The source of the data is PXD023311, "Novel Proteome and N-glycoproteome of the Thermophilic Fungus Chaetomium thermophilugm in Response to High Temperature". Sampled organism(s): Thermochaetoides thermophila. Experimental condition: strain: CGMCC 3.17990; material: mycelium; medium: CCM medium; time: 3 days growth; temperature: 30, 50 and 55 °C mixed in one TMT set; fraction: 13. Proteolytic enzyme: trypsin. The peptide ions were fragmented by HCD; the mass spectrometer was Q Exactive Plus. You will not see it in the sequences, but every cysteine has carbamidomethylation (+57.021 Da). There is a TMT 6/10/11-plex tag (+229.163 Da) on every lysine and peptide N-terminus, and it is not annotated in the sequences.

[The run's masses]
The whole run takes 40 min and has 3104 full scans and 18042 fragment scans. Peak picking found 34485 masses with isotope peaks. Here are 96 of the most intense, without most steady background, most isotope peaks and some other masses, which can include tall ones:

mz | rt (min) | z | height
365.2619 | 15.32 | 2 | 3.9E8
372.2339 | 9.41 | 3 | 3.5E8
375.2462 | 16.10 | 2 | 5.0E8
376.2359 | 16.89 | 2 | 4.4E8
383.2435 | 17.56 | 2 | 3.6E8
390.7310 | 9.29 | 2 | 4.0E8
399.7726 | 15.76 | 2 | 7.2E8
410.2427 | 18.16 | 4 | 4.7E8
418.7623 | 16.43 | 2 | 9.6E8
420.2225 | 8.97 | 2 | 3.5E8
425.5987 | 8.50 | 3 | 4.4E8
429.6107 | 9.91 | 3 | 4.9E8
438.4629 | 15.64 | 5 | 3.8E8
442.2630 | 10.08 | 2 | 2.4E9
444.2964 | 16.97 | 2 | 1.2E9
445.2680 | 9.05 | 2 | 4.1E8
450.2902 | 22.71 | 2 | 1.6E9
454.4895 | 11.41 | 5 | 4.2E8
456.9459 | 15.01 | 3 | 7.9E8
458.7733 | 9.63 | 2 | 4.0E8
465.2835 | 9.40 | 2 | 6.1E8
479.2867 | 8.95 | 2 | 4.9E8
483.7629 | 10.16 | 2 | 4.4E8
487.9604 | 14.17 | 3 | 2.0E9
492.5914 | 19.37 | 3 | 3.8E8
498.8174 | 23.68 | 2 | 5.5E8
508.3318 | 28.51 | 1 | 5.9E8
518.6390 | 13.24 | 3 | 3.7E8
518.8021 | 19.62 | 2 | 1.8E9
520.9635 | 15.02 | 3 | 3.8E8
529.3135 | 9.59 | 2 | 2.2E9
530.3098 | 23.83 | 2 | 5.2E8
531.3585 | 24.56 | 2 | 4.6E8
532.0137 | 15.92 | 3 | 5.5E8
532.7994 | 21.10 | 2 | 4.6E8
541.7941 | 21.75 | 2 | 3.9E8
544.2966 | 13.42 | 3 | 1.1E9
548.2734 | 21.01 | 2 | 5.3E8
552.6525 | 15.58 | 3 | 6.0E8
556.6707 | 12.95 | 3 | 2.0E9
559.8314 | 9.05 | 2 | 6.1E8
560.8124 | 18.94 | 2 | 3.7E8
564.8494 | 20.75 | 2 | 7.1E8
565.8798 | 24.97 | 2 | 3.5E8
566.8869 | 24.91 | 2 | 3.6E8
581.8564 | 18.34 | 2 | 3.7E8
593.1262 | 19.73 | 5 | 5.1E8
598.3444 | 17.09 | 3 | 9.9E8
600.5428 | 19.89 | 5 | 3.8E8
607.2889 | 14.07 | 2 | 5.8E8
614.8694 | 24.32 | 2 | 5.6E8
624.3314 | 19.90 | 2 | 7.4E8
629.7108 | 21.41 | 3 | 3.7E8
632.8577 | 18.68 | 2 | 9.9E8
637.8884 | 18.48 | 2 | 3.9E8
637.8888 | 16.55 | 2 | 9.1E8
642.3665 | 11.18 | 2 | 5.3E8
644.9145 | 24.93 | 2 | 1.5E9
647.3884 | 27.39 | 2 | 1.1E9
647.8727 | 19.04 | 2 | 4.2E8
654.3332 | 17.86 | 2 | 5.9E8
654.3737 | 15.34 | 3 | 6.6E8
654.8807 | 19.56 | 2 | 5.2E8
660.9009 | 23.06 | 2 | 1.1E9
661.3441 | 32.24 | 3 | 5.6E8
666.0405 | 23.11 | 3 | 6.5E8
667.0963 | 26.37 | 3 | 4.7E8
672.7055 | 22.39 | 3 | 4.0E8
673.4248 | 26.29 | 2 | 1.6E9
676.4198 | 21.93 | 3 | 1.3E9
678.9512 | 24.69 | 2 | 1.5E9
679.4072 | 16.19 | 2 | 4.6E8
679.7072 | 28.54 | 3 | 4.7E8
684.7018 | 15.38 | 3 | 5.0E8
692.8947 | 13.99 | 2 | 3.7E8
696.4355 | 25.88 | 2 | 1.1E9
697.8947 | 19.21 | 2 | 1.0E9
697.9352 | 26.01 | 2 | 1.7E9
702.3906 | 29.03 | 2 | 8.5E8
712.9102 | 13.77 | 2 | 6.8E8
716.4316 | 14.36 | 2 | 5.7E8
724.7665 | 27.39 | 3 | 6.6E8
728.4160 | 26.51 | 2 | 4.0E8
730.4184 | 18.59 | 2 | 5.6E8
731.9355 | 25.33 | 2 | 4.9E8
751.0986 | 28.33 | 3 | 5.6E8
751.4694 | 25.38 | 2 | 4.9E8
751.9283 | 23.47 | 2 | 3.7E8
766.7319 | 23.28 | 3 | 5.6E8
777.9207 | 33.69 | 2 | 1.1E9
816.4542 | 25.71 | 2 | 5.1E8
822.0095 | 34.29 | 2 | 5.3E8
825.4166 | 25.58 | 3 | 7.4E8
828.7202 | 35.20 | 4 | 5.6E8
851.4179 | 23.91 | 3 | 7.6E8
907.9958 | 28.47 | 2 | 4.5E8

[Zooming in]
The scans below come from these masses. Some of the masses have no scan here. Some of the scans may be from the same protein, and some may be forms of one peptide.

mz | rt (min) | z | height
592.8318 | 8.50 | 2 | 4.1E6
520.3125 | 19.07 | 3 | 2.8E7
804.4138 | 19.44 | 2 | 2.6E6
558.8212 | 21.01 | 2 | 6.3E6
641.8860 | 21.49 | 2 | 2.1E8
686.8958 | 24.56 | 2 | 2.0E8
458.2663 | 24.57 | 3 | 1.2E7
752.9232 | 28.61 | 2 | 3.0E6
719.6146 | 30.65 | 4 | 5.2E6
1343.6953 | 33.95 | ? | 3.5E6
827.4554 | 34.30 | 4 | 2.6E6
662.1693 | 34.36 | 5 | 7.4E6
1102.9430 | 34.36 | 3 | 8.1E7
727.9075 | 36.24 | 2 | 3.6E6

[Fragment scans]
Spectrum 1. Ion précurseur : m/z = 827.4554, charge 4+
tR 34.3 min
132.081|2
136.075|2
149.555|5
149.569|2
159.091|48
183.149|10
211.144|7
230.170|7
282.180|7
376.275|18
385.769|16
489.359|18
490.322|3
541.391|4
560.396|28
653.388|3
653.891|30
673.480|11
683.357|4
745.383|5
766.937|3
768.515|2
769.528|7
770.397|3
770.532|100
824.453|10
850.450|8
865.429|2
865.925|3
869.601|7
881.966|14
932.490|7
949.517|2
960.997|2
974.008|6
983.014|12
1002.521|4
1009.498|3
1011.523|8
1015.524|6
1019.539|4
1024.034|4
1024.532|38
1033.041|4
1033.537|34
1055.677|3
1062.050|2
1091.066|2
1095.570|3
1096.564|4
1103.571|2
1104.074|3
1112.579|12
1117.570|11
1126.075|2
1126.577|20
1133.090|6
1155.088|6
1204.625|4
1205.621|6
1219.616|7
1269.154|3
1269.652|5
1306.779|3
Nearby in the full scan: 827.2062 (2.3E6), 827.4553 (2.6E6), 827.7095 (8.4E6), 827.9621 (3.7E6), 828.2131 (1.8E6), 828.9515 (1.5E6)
Match: FLSTGDVKPEDDTTTWWVPLALK
Conf.: near certain, 99%
Protein: Aminopeptidase (CTHT_0020550, G0S3C8, Chaetomium thermophilum)
Assigned peaks: 376.275 -> y1, 489.359 -> y2, 560.396 -> y3, 673.480 -> y4, 770.532 -> y5, 385.769 -> y5^2+, 869.601 -> y6, 1055.677 -> y7, 490.322 -> b2, 850.450 -> b6, 949.517 -> b7, 1306.779 -> b8, 653.891 -> b8^2+, 766.937 -> b10^2+, 824.453 -> b11^2+, 881.966 -> b12^2+, 932.490 -> b13^2+, 983.014 -> b14^2+, 1033.537 -> b15^2+, 1126.577 -> b16^2+, 1219.616 -> b17^2+, 1269.154 -> b18^2+, 974.008 -> b14-H2O^2+, 1024.532 -> b15-H2O^2+, 1117.570 -> b16-H2O^2+, 183.149 -> int(PL-CO), 211.144 -> int(PL), 282.180 -> int(PLA), 159.091 -> Imm-W, 230.170 -> cleaved tag, 1269.652 -> b18^2+ isotope

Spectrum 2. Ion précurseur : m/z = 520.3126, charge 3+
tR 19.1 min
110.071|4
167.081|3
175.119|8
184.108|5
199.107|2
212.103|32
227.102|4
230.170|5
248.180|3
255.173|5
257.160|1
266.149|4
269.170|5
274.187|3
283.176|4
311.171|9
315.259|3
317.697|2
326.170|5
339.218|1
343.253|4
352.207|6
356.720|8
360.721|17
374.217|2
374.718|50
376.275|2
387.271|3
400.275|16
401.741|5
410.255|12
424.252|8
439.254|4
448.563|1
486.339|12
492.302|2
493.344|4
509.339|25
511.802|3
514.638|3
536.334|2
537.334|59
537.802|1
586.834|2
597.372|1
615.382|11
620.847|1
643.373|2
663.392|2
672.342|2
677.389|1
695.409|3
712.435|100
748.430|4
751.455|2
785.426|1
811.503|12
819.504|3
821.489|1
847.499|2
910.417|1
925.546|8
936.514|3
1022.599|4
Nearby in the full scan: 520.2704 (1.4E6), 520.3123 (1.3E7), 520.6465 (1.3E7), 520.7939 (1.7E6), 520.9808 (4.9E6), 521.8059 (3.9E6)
Match: IGHPNVPEVLVR
Conf.: near certain, 99%
Protein: DNA-directed RNA polymerase RBP11-like dimerisation domain-containing protein (CTHT_0061440, G0SFB3, Chaetomium thermophilum)
Assigned peaks: 175.119 -> y1, 274.187 -> y2, 387.271 -> y3, 486.339 -> y4, 615.382 -> y5, 712.435 -> y6, 356.720 -> y6^2+, 811.503 -> y7, 925.546 -> y8, 1022.599 -> y9, 511.802 -> y9^2+, 343.253 -> b1, 400.275 -> b2, 537.334 -> b3, 269.170 -> b3^2+, 317.697 -> b4^2+, 748.430 -> b5, 374.718 -> b5^2+, 847.499 -> b6, 424.252 -> b6^2+, 586.834 -> b9^2+, 643.373 -> b10^2+, 257.160 -> y2-NH3, 597.372 -> y5-H2O, 695.409 -> y6-NH3, 315.259 -> a1, 509.339 -> a3, 819.504 -> a6, 514.638 -> prec-NH3^3+, 184.108 -> int(PN-CO), 199.107 -> int(PE-CO), 212.103 -> int(PN), 227.102 -> int(PE), 311.171 -> int(PNV), 326.170 -> int(VPE), 439.254 -> int(PEVL), 110.071 -> Imm-H, 230.170 -> cleaved tag

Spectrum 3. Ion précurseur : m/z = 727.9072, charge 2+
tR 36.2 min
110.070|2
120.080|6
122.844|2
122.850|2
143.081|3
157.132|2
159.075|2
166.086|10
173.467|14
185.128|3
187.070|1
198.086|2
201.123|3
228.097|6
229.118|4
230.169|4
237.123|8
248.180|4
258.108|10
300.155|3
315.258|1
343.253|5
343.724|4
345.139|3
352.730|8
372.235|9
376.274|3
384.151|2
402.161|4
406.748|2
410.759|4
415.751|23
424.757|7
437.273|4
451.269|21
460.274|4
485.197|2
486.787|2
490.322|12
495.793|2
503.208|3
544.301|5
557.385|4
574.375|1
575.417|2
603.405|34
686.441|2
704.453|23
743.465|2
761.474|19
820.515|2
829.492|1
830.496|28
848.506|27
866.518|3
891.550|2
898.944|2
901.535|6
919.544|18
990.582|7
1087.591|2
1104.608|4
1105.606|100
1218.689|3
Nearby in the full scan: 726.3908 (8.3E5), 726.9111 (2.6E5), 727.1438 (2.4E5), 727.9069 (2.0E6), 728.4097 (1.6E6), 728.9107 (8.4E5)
Match: IFITGSAADLAF
Conf.: near certain, 99%
Protein: Aminopeptidase (CTHT_0020550, G0S3C8, Chaetomium thermophilum)
Assigned peaks: 166.086 -> y1, 237.123 -> y2, 343.253 -> b1, 490.322 -> b2, 603.405 -> b3, 704.453 -> b4, 761.474 -> b5, 848.506 -> b6, 919.544 -> b7, 990.582 -> b8, 1105.606 -> b9, 1218.689 -> b10, 686.441 -> b4-H2O, 743.465 -> b5-H2O, 830.496 -> b6-H2O, 901.535 -> b7-H2O, 1087.591 -> b9-H2O, 315.258 -> a1, 575.417 -> a3, 820.515 -> a6, 891.550 -> a7, 143.081 -> int(AA), 157.132 -> int(LA-CO), 159.075 -> int(TG), 185.128 -> int(LA), 187.070 -> int(AD), 201.123 -> int(DL-CO), 229.118 -> int(DL), 258.108 -> int(AAD), 300.155 -> int(ADL), 345.139 -> int(SAAD), 120.080 -> Imm-F, 230.169 -> cleaved tag

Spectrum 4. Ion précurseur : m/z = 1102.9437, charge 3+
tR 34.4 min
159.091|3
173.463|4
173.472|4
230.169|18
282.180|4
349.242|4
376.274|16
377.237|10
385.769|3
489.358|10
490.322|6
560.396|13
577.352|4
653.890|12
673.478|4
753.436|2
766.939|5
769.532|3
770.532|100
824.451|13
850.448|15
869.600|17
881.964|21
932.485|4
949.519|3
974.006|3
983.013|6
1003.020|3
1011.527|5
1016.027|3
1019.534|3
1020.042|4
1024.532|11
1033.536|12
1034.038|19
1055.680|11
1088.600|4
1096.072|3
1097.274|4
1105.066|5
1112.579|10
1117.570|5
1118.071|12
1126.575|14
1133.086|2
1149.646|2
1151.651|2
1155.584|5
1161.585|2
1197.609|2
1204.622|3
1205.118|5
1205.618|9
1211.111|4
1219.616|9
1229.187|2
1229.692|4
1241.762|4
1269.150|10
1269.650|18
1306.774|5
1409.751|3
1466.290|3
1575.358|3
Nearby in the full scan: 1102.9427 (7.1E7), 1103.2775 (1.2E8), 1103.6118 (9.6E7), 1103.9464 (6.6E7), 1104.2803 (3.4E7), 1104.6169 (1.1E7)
Same neutral mass as scan 1, in a different charge state and at about the same time. Recurring here: that scan's y1, y2, y3, y4, y5, y5^2+, y6 and y7.
Match: FLSTGDVKPEDDTTTWWVPLALK
Conf.: near certain, 99%
Protein: Aminopeptidase (CTHT_0020550, G0S3C8, Chaetomium thermophilum)
Assigned peaks: 376.274 -> y1, 489.358 -> y2, 560.396 -> y3, 673.478 -> y4, 770.532 -> y5, 385.769 -> y5^2+, 869.600 -> y6, 1055.680 -> y7, 1241.762 -> y8, 1229.187 -> y17^2+, 377.237 -> b1, 490.322 -> b2, 577.352 -> b3, 850.448 -> b6, 949.519 -> b7, 1306.774 -> b8, 653.890 -> b8^2+, 766.939 -> b10^2+, 824.451 -> b11^2+, 881.964 -> b12^2+, 932.485 -> b13^2+, 983.013 -> b14^2+, 1033.536 -> b15^2+, 1126.575 -> b16^2+, 1219.616 -> b17^2+, 1269.150 -> b18^2+, 1466.290 -> b22^2+, 974.006 -> b14-H2O^2+, 1024.532 -> b15-H2O^2+, 1117.570 -> b16-H2O^2+, 1118.071 -> b16-NH3^2+, 1211.111 -> b17-NH3^2+, 349.242 -> a1, 1097.274 -> prec-NH3^3+, 282.180 -> int(PLA), 159.091 -> Imm-W, 230.169 -> cleaved tag, 1034.038 -> b15^2+ isotope, 1229.692 -> y17^2+ isotope, 1269.650 -> b18^2+ isotope

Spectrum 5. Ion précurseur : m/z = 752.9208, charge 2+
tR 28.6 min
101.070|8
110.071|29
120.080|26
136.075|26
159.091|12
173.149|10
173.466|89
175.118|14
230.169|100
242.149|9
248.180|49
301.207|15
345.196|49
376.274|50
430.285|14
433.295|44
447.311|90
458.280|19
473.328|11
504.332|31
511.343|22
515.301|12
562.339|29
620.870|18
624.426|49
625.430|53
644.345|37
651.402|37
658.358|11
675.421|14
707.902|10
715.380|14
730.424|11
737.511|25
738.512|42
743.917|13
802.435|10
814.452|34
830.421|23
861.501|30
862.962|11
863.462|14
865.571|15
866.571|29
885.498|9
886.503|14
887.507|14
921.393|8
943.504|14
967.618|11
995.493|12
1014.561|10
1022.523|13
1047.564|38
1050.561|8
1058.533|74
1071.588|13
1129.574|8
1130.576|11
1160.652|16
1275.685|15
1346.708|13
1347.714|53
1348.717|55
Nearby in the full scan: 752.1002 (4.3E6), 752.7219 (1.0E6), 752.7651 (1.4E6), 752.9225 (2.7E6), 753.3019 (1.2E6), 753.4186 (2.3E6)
Match: DIGEWIDAK
Conf.: near certain, 99%
Protein: RNA helicase (CTHT_0009470, G0S0B9, Chaetomium thermophilum)
Assigned peaks: 376.274 -> y1, 447.311 -> y2, 562.339 -> y3, 675.421 -> y4, 861.501 -> y5, 1047.564 -> y7, 1160.652 -> y8, 345.196 -> b1, 458.280 -> b2, 515.301 -> b3, 644.345 -> b4, 830.421 -> b5, 943.504 -> b6, 1058.533 -> b7, 1129.574 -> b8, 430.285 -> a2, 743.917 -> prec-H2O^2+, 159.091 -> Imm-W, 230.169 -> cleaved tag, 1130.576 -> b8 isotope

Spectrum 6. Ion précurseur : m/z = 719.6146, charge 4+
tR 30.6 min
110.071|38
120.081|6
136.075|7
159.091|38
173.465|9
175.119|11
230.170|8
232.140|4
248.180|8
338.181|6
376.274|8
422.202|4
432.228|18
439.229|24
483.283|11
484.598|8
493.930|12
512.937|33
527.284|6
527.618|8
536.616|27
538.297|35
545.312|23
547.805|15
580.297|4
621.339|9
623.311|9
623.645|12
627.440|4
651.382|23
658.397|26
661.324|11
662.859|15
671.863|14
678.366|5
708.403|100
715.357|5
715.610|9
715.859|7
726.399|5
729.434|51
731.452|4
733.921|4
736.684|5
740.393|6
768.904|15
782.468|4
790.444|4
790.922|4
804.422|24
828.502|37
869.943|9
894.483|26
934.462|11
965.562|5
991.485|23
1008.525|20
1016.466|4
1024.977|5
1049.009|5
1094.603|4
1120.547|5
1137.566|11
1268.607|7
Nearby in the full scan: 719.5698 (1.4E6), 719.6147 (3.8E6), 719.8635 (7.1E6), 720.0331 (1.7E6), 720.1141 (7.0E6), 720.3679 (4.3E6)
Match: SDILAVHEFTHGAMENWGLVTYR
Conf.: near certain, 99%
Protein: Aminopeptidase (CTHT_0020550, G0S3C8, Chaetomium thermophilum)
Assigned peaks: 175.119 -> y1, 338.181 -> y2, 439.229 -> y3, 538.297 -> y4, 651.382 -> y5, 708.403 -> y6, 894.483 -> y7, 1008.525 -> y8, 1137.566 -> y9, 1268.607 -> y10, 432.228 -> b2, 545.312 -> b3, 658.397 -> b4, 729.434 -> b5, 828.502 -> b6, 965.562 -> b7, 483.283 -> b7^2+, 1094.603 -> b8, 547.805 -> b8^2+, 621.339 -> b9^2+, 671.863 -> b10^2+, 740.393 -> b11^2+, 493.930 -> b11^3+, 768.904 -> b12^2+, 512.937 -> b12^3+, 804.422 -> b13^2+, 536.616 -> b13^3+, 869.943 -> b14^2+, 580.297 -> b14^3+, 934.462 -> b15^2+, 623.311 -> b15^3+, 991.485 -> b16^2+, 661.324 -> b16^3+, 422.202 -> y3-NH3, 1120.547 -> y9-NH3, 662.859 -> b10-H2O^2+, 715.357 -> prec-NH3^4+, 110.071 -> Imm-H, 120.081 -> Imm-F, 136.075 -> Imm-Y, 159.091 -> Imm-W, 230.170 -> cleaved tag, 623.645 -> b15^3+ isotope, 715.610 -> prec-NH3^4+ isotope, 715.859 -> prec-NH3^4+ 2nd isotope

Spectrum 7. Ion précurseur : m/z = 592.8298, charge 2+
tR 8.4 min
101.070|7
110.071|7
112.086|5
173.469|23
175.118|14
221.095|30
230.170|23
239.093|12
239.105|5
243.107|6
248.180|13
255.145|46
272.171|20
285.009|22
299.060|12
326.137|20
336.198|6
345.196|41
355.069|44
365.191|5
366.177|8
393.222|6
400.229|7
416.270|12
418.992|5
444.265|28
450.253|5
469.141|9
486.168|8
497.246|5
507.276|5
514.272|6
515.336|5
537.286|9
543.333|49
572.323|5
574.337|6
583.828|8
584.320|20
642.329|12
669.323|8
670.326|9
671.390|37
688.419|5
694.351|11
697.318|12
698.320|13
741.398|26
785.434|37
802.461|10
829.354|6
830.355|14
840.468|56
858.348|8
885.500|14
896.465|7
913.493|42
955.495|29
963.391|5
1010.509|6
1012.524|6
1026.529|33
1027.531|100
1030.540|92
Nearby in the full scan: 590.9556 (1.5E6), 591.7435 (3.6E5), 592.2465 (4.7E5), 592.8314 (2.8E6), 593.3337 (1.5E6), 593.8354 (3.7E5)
Match: DVVQNQPR
Conf.: near certain, 99%
Protein: Glutamine amidotransferase domain-containing protein (CTHT_0035590, G0S6Z5, Chaetomium thermophilum)
Assigned peaks: 175.118 -> y1, 272.171 -> y2, 400.229 -> y3, 514.272 -> y4, 642.329 -> y5, 741.398 -> y6, 840.468 -> y7, 345.196 -> b1, 444.265 -> b2, 543.333 -> b3, 671.390 -> b4, 785.434 -> b5, 913.493 -> b6, 255.145 -> y2-NH3, 497.246 -> y4-NH3, 896.465 -> b6-NH3, 416.270 -> a2, 515.336 -> a3, 885.500 -> a6, 583.828 -> prec-H2O^2+, 584.320 -> prec-NH3^2+, 243.107 -> int(QN), 101.070 -> Imm-Q, 112.086 -> Imm-R-NH3, 230.170 -> cleaved tag

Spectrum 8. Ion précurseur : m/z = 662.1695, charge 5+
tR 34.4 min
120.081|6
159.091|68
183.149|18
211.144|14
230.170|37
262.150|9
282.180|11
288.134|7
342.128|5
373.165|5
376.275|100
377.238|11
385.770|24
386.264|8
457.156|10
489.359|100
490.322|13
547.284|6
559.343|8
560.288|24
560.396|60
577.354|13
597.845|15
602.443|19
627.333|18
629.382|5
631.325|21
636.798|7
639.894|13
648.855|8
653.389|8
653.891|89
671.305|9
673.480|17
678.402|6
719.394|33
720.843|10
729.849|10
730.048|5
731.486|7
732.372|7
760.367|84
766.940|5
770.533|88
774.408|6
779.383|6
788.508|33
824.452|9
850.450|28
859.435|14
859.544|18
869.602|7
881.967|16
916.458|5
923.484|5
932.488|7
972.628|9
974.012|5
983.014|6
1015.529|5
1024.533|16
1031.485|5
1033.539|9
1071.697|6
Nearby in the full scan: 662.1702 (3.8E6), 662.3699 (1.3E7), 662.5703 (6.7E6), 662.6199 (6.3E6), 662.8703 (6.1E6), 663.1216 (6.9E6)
Same neutral mass as scan 4, in a different charge state and at about the same time. Shared peaks include scan 4's b15^2+, y1, y2, y3, y4, y5, y5^2+ and y6.
Match: FLSTGDVKPEDDTTTWWVPLALK
Conf.: near certain, 99%
Protein: Aminopeptidase (CTHT_0020550, G0S3C8, Chaetomium thermophilum)
Assigned peaks: 376.275 -> y1, 489.359 -> y2, 560.396 -> y3, 673.480 -> y4, 770.533 -> y5, 385.770 -> y5^2+, 869.602 -> y6, 377.238 -> b1, 490.322 -> b2, 577.354 -> b3, 678.402 -> b4, 850.450 -> b6, 653.891 -> b8^2+, 766.940 -> b10^2+, 824.452 -> b11^2+, 881.967 -> b12^2+, 932.488 -> b13^2+, 983.014 -> b14^2+, 1033.539 -> b15^2+, 559.343 -> b3-H2O, 923.484 -> b13-H2O^2+, 974.012 -> b14-H2O^2+, 1024.533 -> b15-H2O^2+, 183.149 -> int(PL-CO), 211.144 -> int(PL), 282.180 -> int(PLA), 288.134 -> int(TW), 342.128 -> int(PED), 373.165 -> int(WW), 457.156 -> int(PEDD), 629.382 -> int(GDVK), 120.081 -> Imm-F, 159.091 -> Imm-W, 230.170 -> cleaved tag
Apparently also in the isolation window: SQDAEVGDGTTSVVVLAGEILK (4+), giving 560.288 -> b3, 602.443 -> y3, 631.325 -> b4, 731.486 -> y4, 760.367 -> b5, 788.508 -> y5, 859.435 -> b6, 859.544 -> y6, 916.458 -> b7, 972.628 -> y7, 1031.485 -> b8, 1071.697 -> y8

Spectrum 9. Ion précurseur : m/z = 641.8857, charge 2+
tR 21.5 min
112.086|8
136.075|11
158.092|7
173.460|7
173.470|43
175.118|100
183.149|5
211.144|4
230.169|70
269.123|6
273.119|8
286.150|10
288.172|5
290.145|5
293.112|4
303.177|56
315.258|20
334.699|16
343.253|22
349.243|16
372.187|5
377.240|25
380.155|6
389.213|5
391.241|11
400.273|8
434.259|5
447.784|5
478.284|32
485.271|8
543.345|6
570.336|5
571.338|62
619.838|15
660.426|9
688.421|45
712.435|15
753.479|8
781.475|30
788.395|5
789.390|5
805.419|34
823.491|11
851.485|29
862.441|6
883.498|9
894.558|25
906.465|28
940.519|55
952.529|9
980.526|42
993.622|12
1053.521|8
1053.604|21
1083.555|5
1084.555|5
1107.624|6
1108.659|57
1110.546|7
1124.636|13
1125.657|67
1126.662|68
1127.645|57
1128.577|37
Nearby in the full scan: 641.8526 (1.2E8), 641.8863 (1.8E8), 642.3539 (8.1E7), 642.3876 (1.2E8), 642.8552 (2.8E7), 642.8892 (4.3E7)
Match: LGGNPILVDR
Conf.: near certain, 99%
Protein: Aminopeptidase (CTHT_0020550, G0S3C8, Chaetomium thermophilum)
Assigned peaks: 175.118 -> y1, 290.145 -> y2, 389.213 -> y3, 712.435 -> y6, 883.498 -> y8, 940.519 -> y9, 343.253 -> b1, 400.273 -> b2, 571.338 -> b4, 781.475 -> b6, 894.558 -> b7, 993.622 -> b8, 1108.659 -> b9, 158.092 -> y1-NH3, 273.119 -> y2-NH3, 372.187 -> y3-NH3, 485.271 -> y4-NH3, 315.258 -> a1, 543.345 -> a4, 753.479 -> a6, 269.123 -> int(GNP), 112.086 -> Imm-R-NH3, 230.169 -> cleaved tag
Apparently also in the isolation window: FTPLYEQR (2+), giving 303.177 -> y2, 478.284 -> b2, 688.421 -> b4, 805.419 -> y6, 851.485 -> b5, 906.465 -> y7, 980.526 -> b6

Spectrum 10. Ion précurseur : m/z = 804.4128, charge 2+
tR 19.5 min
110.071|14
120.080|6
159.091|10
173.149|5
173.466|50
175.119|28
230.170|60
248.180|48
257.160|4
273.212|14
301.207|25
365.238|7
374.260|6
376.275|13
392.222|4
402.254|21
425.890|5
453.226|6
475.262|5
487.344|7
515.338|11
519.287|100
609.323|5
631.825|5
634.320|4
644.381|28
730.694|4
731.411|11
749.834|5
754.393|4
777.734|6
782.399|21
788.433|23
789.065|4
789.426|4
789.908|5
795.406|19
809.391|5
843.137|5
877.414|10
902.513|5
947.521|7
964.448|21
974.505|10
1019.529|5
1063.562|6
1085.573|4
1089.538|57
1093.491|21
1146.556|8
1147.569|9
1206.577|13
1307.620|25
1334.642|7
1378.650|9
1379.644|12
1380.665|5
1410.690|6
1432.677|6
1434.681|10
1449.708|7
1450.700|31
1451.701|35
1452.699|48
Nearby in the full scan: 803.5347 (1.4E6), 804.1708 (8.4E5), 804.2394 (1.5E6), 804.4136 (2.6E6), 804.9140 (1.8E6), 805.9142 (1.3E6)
Match: ATIESGWDGTSVR
Conf.: near certain, 99%
Protein: Uncharacterized protein (CTHT_0024470, G0S5E0, Chaetomium thermophilum)
Assigned peaks: 175.119 -> y1, 519.287 -> y5, 634.320 -> y6, 877.414 -> y8, 964.448 -> y9, 1093.491 -> y10, 1206.577 -> y11, 1307.620 -> y12, 301.207 -> b1, 402.254 -> b2, 515.338 -> b3, 644.381 -> b4, 731.411 -> b5, 788.433 -> b6, 974.505 -> b7, 1089.538 -> b8, 1146.556 -> b9, 1334.642 -> b11, 257.160 -> y2-NH3, 273.212 -> a1, 374.260 -> a2, 487.344 -> a3, 795.406 -> prec-H2O^2+, 159.091 -> Imm-W, 230.170 -> cleaved tag, 1147.569 -> b9 isotope

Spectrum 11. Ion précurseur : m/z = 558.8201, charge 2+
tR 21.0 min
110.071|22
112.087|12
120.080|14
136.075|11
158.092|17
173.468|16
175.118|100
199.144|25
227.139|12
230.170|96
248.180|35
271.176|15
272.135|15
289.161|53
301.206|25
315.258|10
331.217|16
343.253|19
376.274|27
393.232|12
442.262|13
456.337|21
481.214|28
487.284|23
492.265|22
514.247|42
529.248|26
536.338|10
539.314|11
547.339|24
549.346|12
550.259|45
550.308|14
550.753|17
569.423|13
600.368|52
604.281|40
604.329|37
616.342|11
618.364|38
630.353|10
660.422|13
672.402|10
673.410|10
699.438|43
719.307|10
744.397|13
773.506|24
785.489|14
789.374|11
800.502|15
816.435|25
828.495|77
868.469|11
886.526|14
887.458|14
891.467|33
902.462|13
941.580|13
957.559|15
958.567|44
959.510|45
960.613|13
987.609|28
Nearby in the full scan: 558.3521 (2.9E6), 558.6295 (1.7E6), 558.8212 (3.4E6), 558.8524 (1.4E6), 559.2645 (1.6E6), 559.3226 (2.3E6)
Match: AWLVENR
Conf.: near certain, 99%
Protein: Aminopeptidase (CTHT_0020550, G0S3C8, Chaetomium thermophilum)
Assigned peaks: 175.118 -> y1, 289.161 -> y2, 630.353 -> y5, 816.435 -> y6, 301.206 -> b1, 487.284 -> b2, 600.368 -> b3, 699.438 -> b4, 158.092 -> y1-NH3, 272.135 -> y2-NH3, 550.308 -> prec-NH3^2+, 112.087 -> Imm-R-NH3, 230.170 -> cleaved tag
Apparently also in the isolation window: TLSSPLLR (2+), giving 618.364 -> b4, 672.402 -> y6, 785.489 -> y7, 828.495 -> b6, 941.580 -> b7

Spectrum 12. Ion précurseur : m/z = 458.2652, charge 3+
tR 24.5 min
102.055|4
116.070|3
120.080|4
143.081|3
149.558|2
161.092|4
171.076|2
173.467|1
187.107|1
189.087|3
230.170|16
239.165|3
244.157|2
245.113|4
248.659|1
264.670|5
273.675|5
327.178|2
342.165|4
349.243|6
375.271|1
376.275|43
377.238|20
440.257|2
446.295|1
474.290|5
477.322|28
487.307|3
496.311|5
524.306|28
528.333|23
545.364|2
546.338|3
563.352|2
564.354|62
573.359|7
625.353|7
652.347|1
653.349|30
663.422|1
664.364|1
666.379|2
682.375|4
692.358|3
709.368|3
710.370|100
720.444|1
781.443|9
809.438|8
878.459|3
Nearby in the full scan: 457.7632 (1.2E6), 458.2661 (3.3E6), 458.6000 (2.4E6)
Match: FFEGVSTK
Conf.: near certain, 99%
Protein: Aminopeptidase (CTHT_0020550, G0S3C8, Chaetomium thermophilum)
Assigned peaks: 376.275 -> y1, 477.322 -> y2, 239.165 -> y2^2+, 564.354 -> y3, 663.422 -> y4, 720.444 -> y5, 377.238 -> b1, 524.306 -> b2, 653.349 -> b3, 710.370 -> b4, 809.438 -> b5, 546.338 -> y3-H2O, 273.675 -> y3-H2O^2+, 692.358 -> b4-H2O, 878.459 -> b6-H2O, 349.243 -> a1, 496.311 -> a2, 625.353 -> a3, 682.375 -> a4, 781.443 -> a5, 161.092 -> int(ST-CO), 171.076 -> int(ST-H2O), 187.107 -> int(VS), 189.087 -> int(ST), 102.055 -> Imm-E, 120.080 -> Imm-F, 230.170 -> cleaved tag

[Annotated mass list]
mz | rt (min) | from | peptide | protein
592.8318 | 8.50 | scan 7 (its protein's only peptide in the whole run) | DVVQNQPR | Glutamine amidotransferase domain-containing protein (G0S6Z5) (rests on one peptide)
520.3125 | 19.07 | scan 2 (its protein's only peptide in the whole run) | IGHPNVPEVLVR | DNA-directed RNA polymerase RBP11-like dimerisation domain-containing protein (G0SFB3) (rests on one peptide)
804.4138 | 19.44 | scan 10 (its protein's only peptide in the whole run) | ATIESGWDGTSVR | Uncharacterized protein (G0S5E0) (rests on one peptide)
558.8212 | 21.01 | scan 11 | AWLVENR | Aminopeptidase (G0S3C8)
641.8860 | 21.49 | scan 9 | LGGNPILVDR | Aminopeptidase (G0S3C8)
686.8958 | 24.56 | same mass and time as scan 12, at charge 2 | FFEGVSTK | Aminopeptidase (G0S3C8)
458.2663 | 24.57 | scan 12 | FFEGVSTK | Aminopeptidase (G0S3C8)
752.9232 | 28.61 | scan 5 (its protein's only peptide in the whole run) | DIGEWIDAK | RNA helicase (G0S0B9) (rests on one peptide)
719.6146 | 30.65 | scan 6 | SDILAVHEFTHGAMENWGLVTYR | Aminopeptidase (G0S3C8)
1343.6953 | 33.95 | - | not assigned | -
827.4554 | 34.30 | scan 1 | FLSTGDVKPEDDTTTWWVPLALK | Aminopeptidase (G0S3C8)
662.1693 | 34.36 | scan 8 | FLSTGDVKPEDDTTTWWVPLALK | Aminopeptidase (G0S3C8)
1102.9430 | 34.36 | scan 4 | FLSTGDVKPEDDTTTWWVPLALK | Aminopeptidase (G0S3C8)
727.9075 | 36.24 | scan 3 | IFITGSAADLAF | Aminopeptidase (G0S3C8)

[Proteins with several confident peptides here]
- Scans 1, 3, 4, 6, 8, 9, 11 and 12: 6 peptides of Aminopeptidase (CTHT_0020550, G0S3C8, Chaetomium thermophilum). These scans cover residues 271-293, 488-510, 573-584, 810-819, 840-847 and 876-882 of its 884 residues.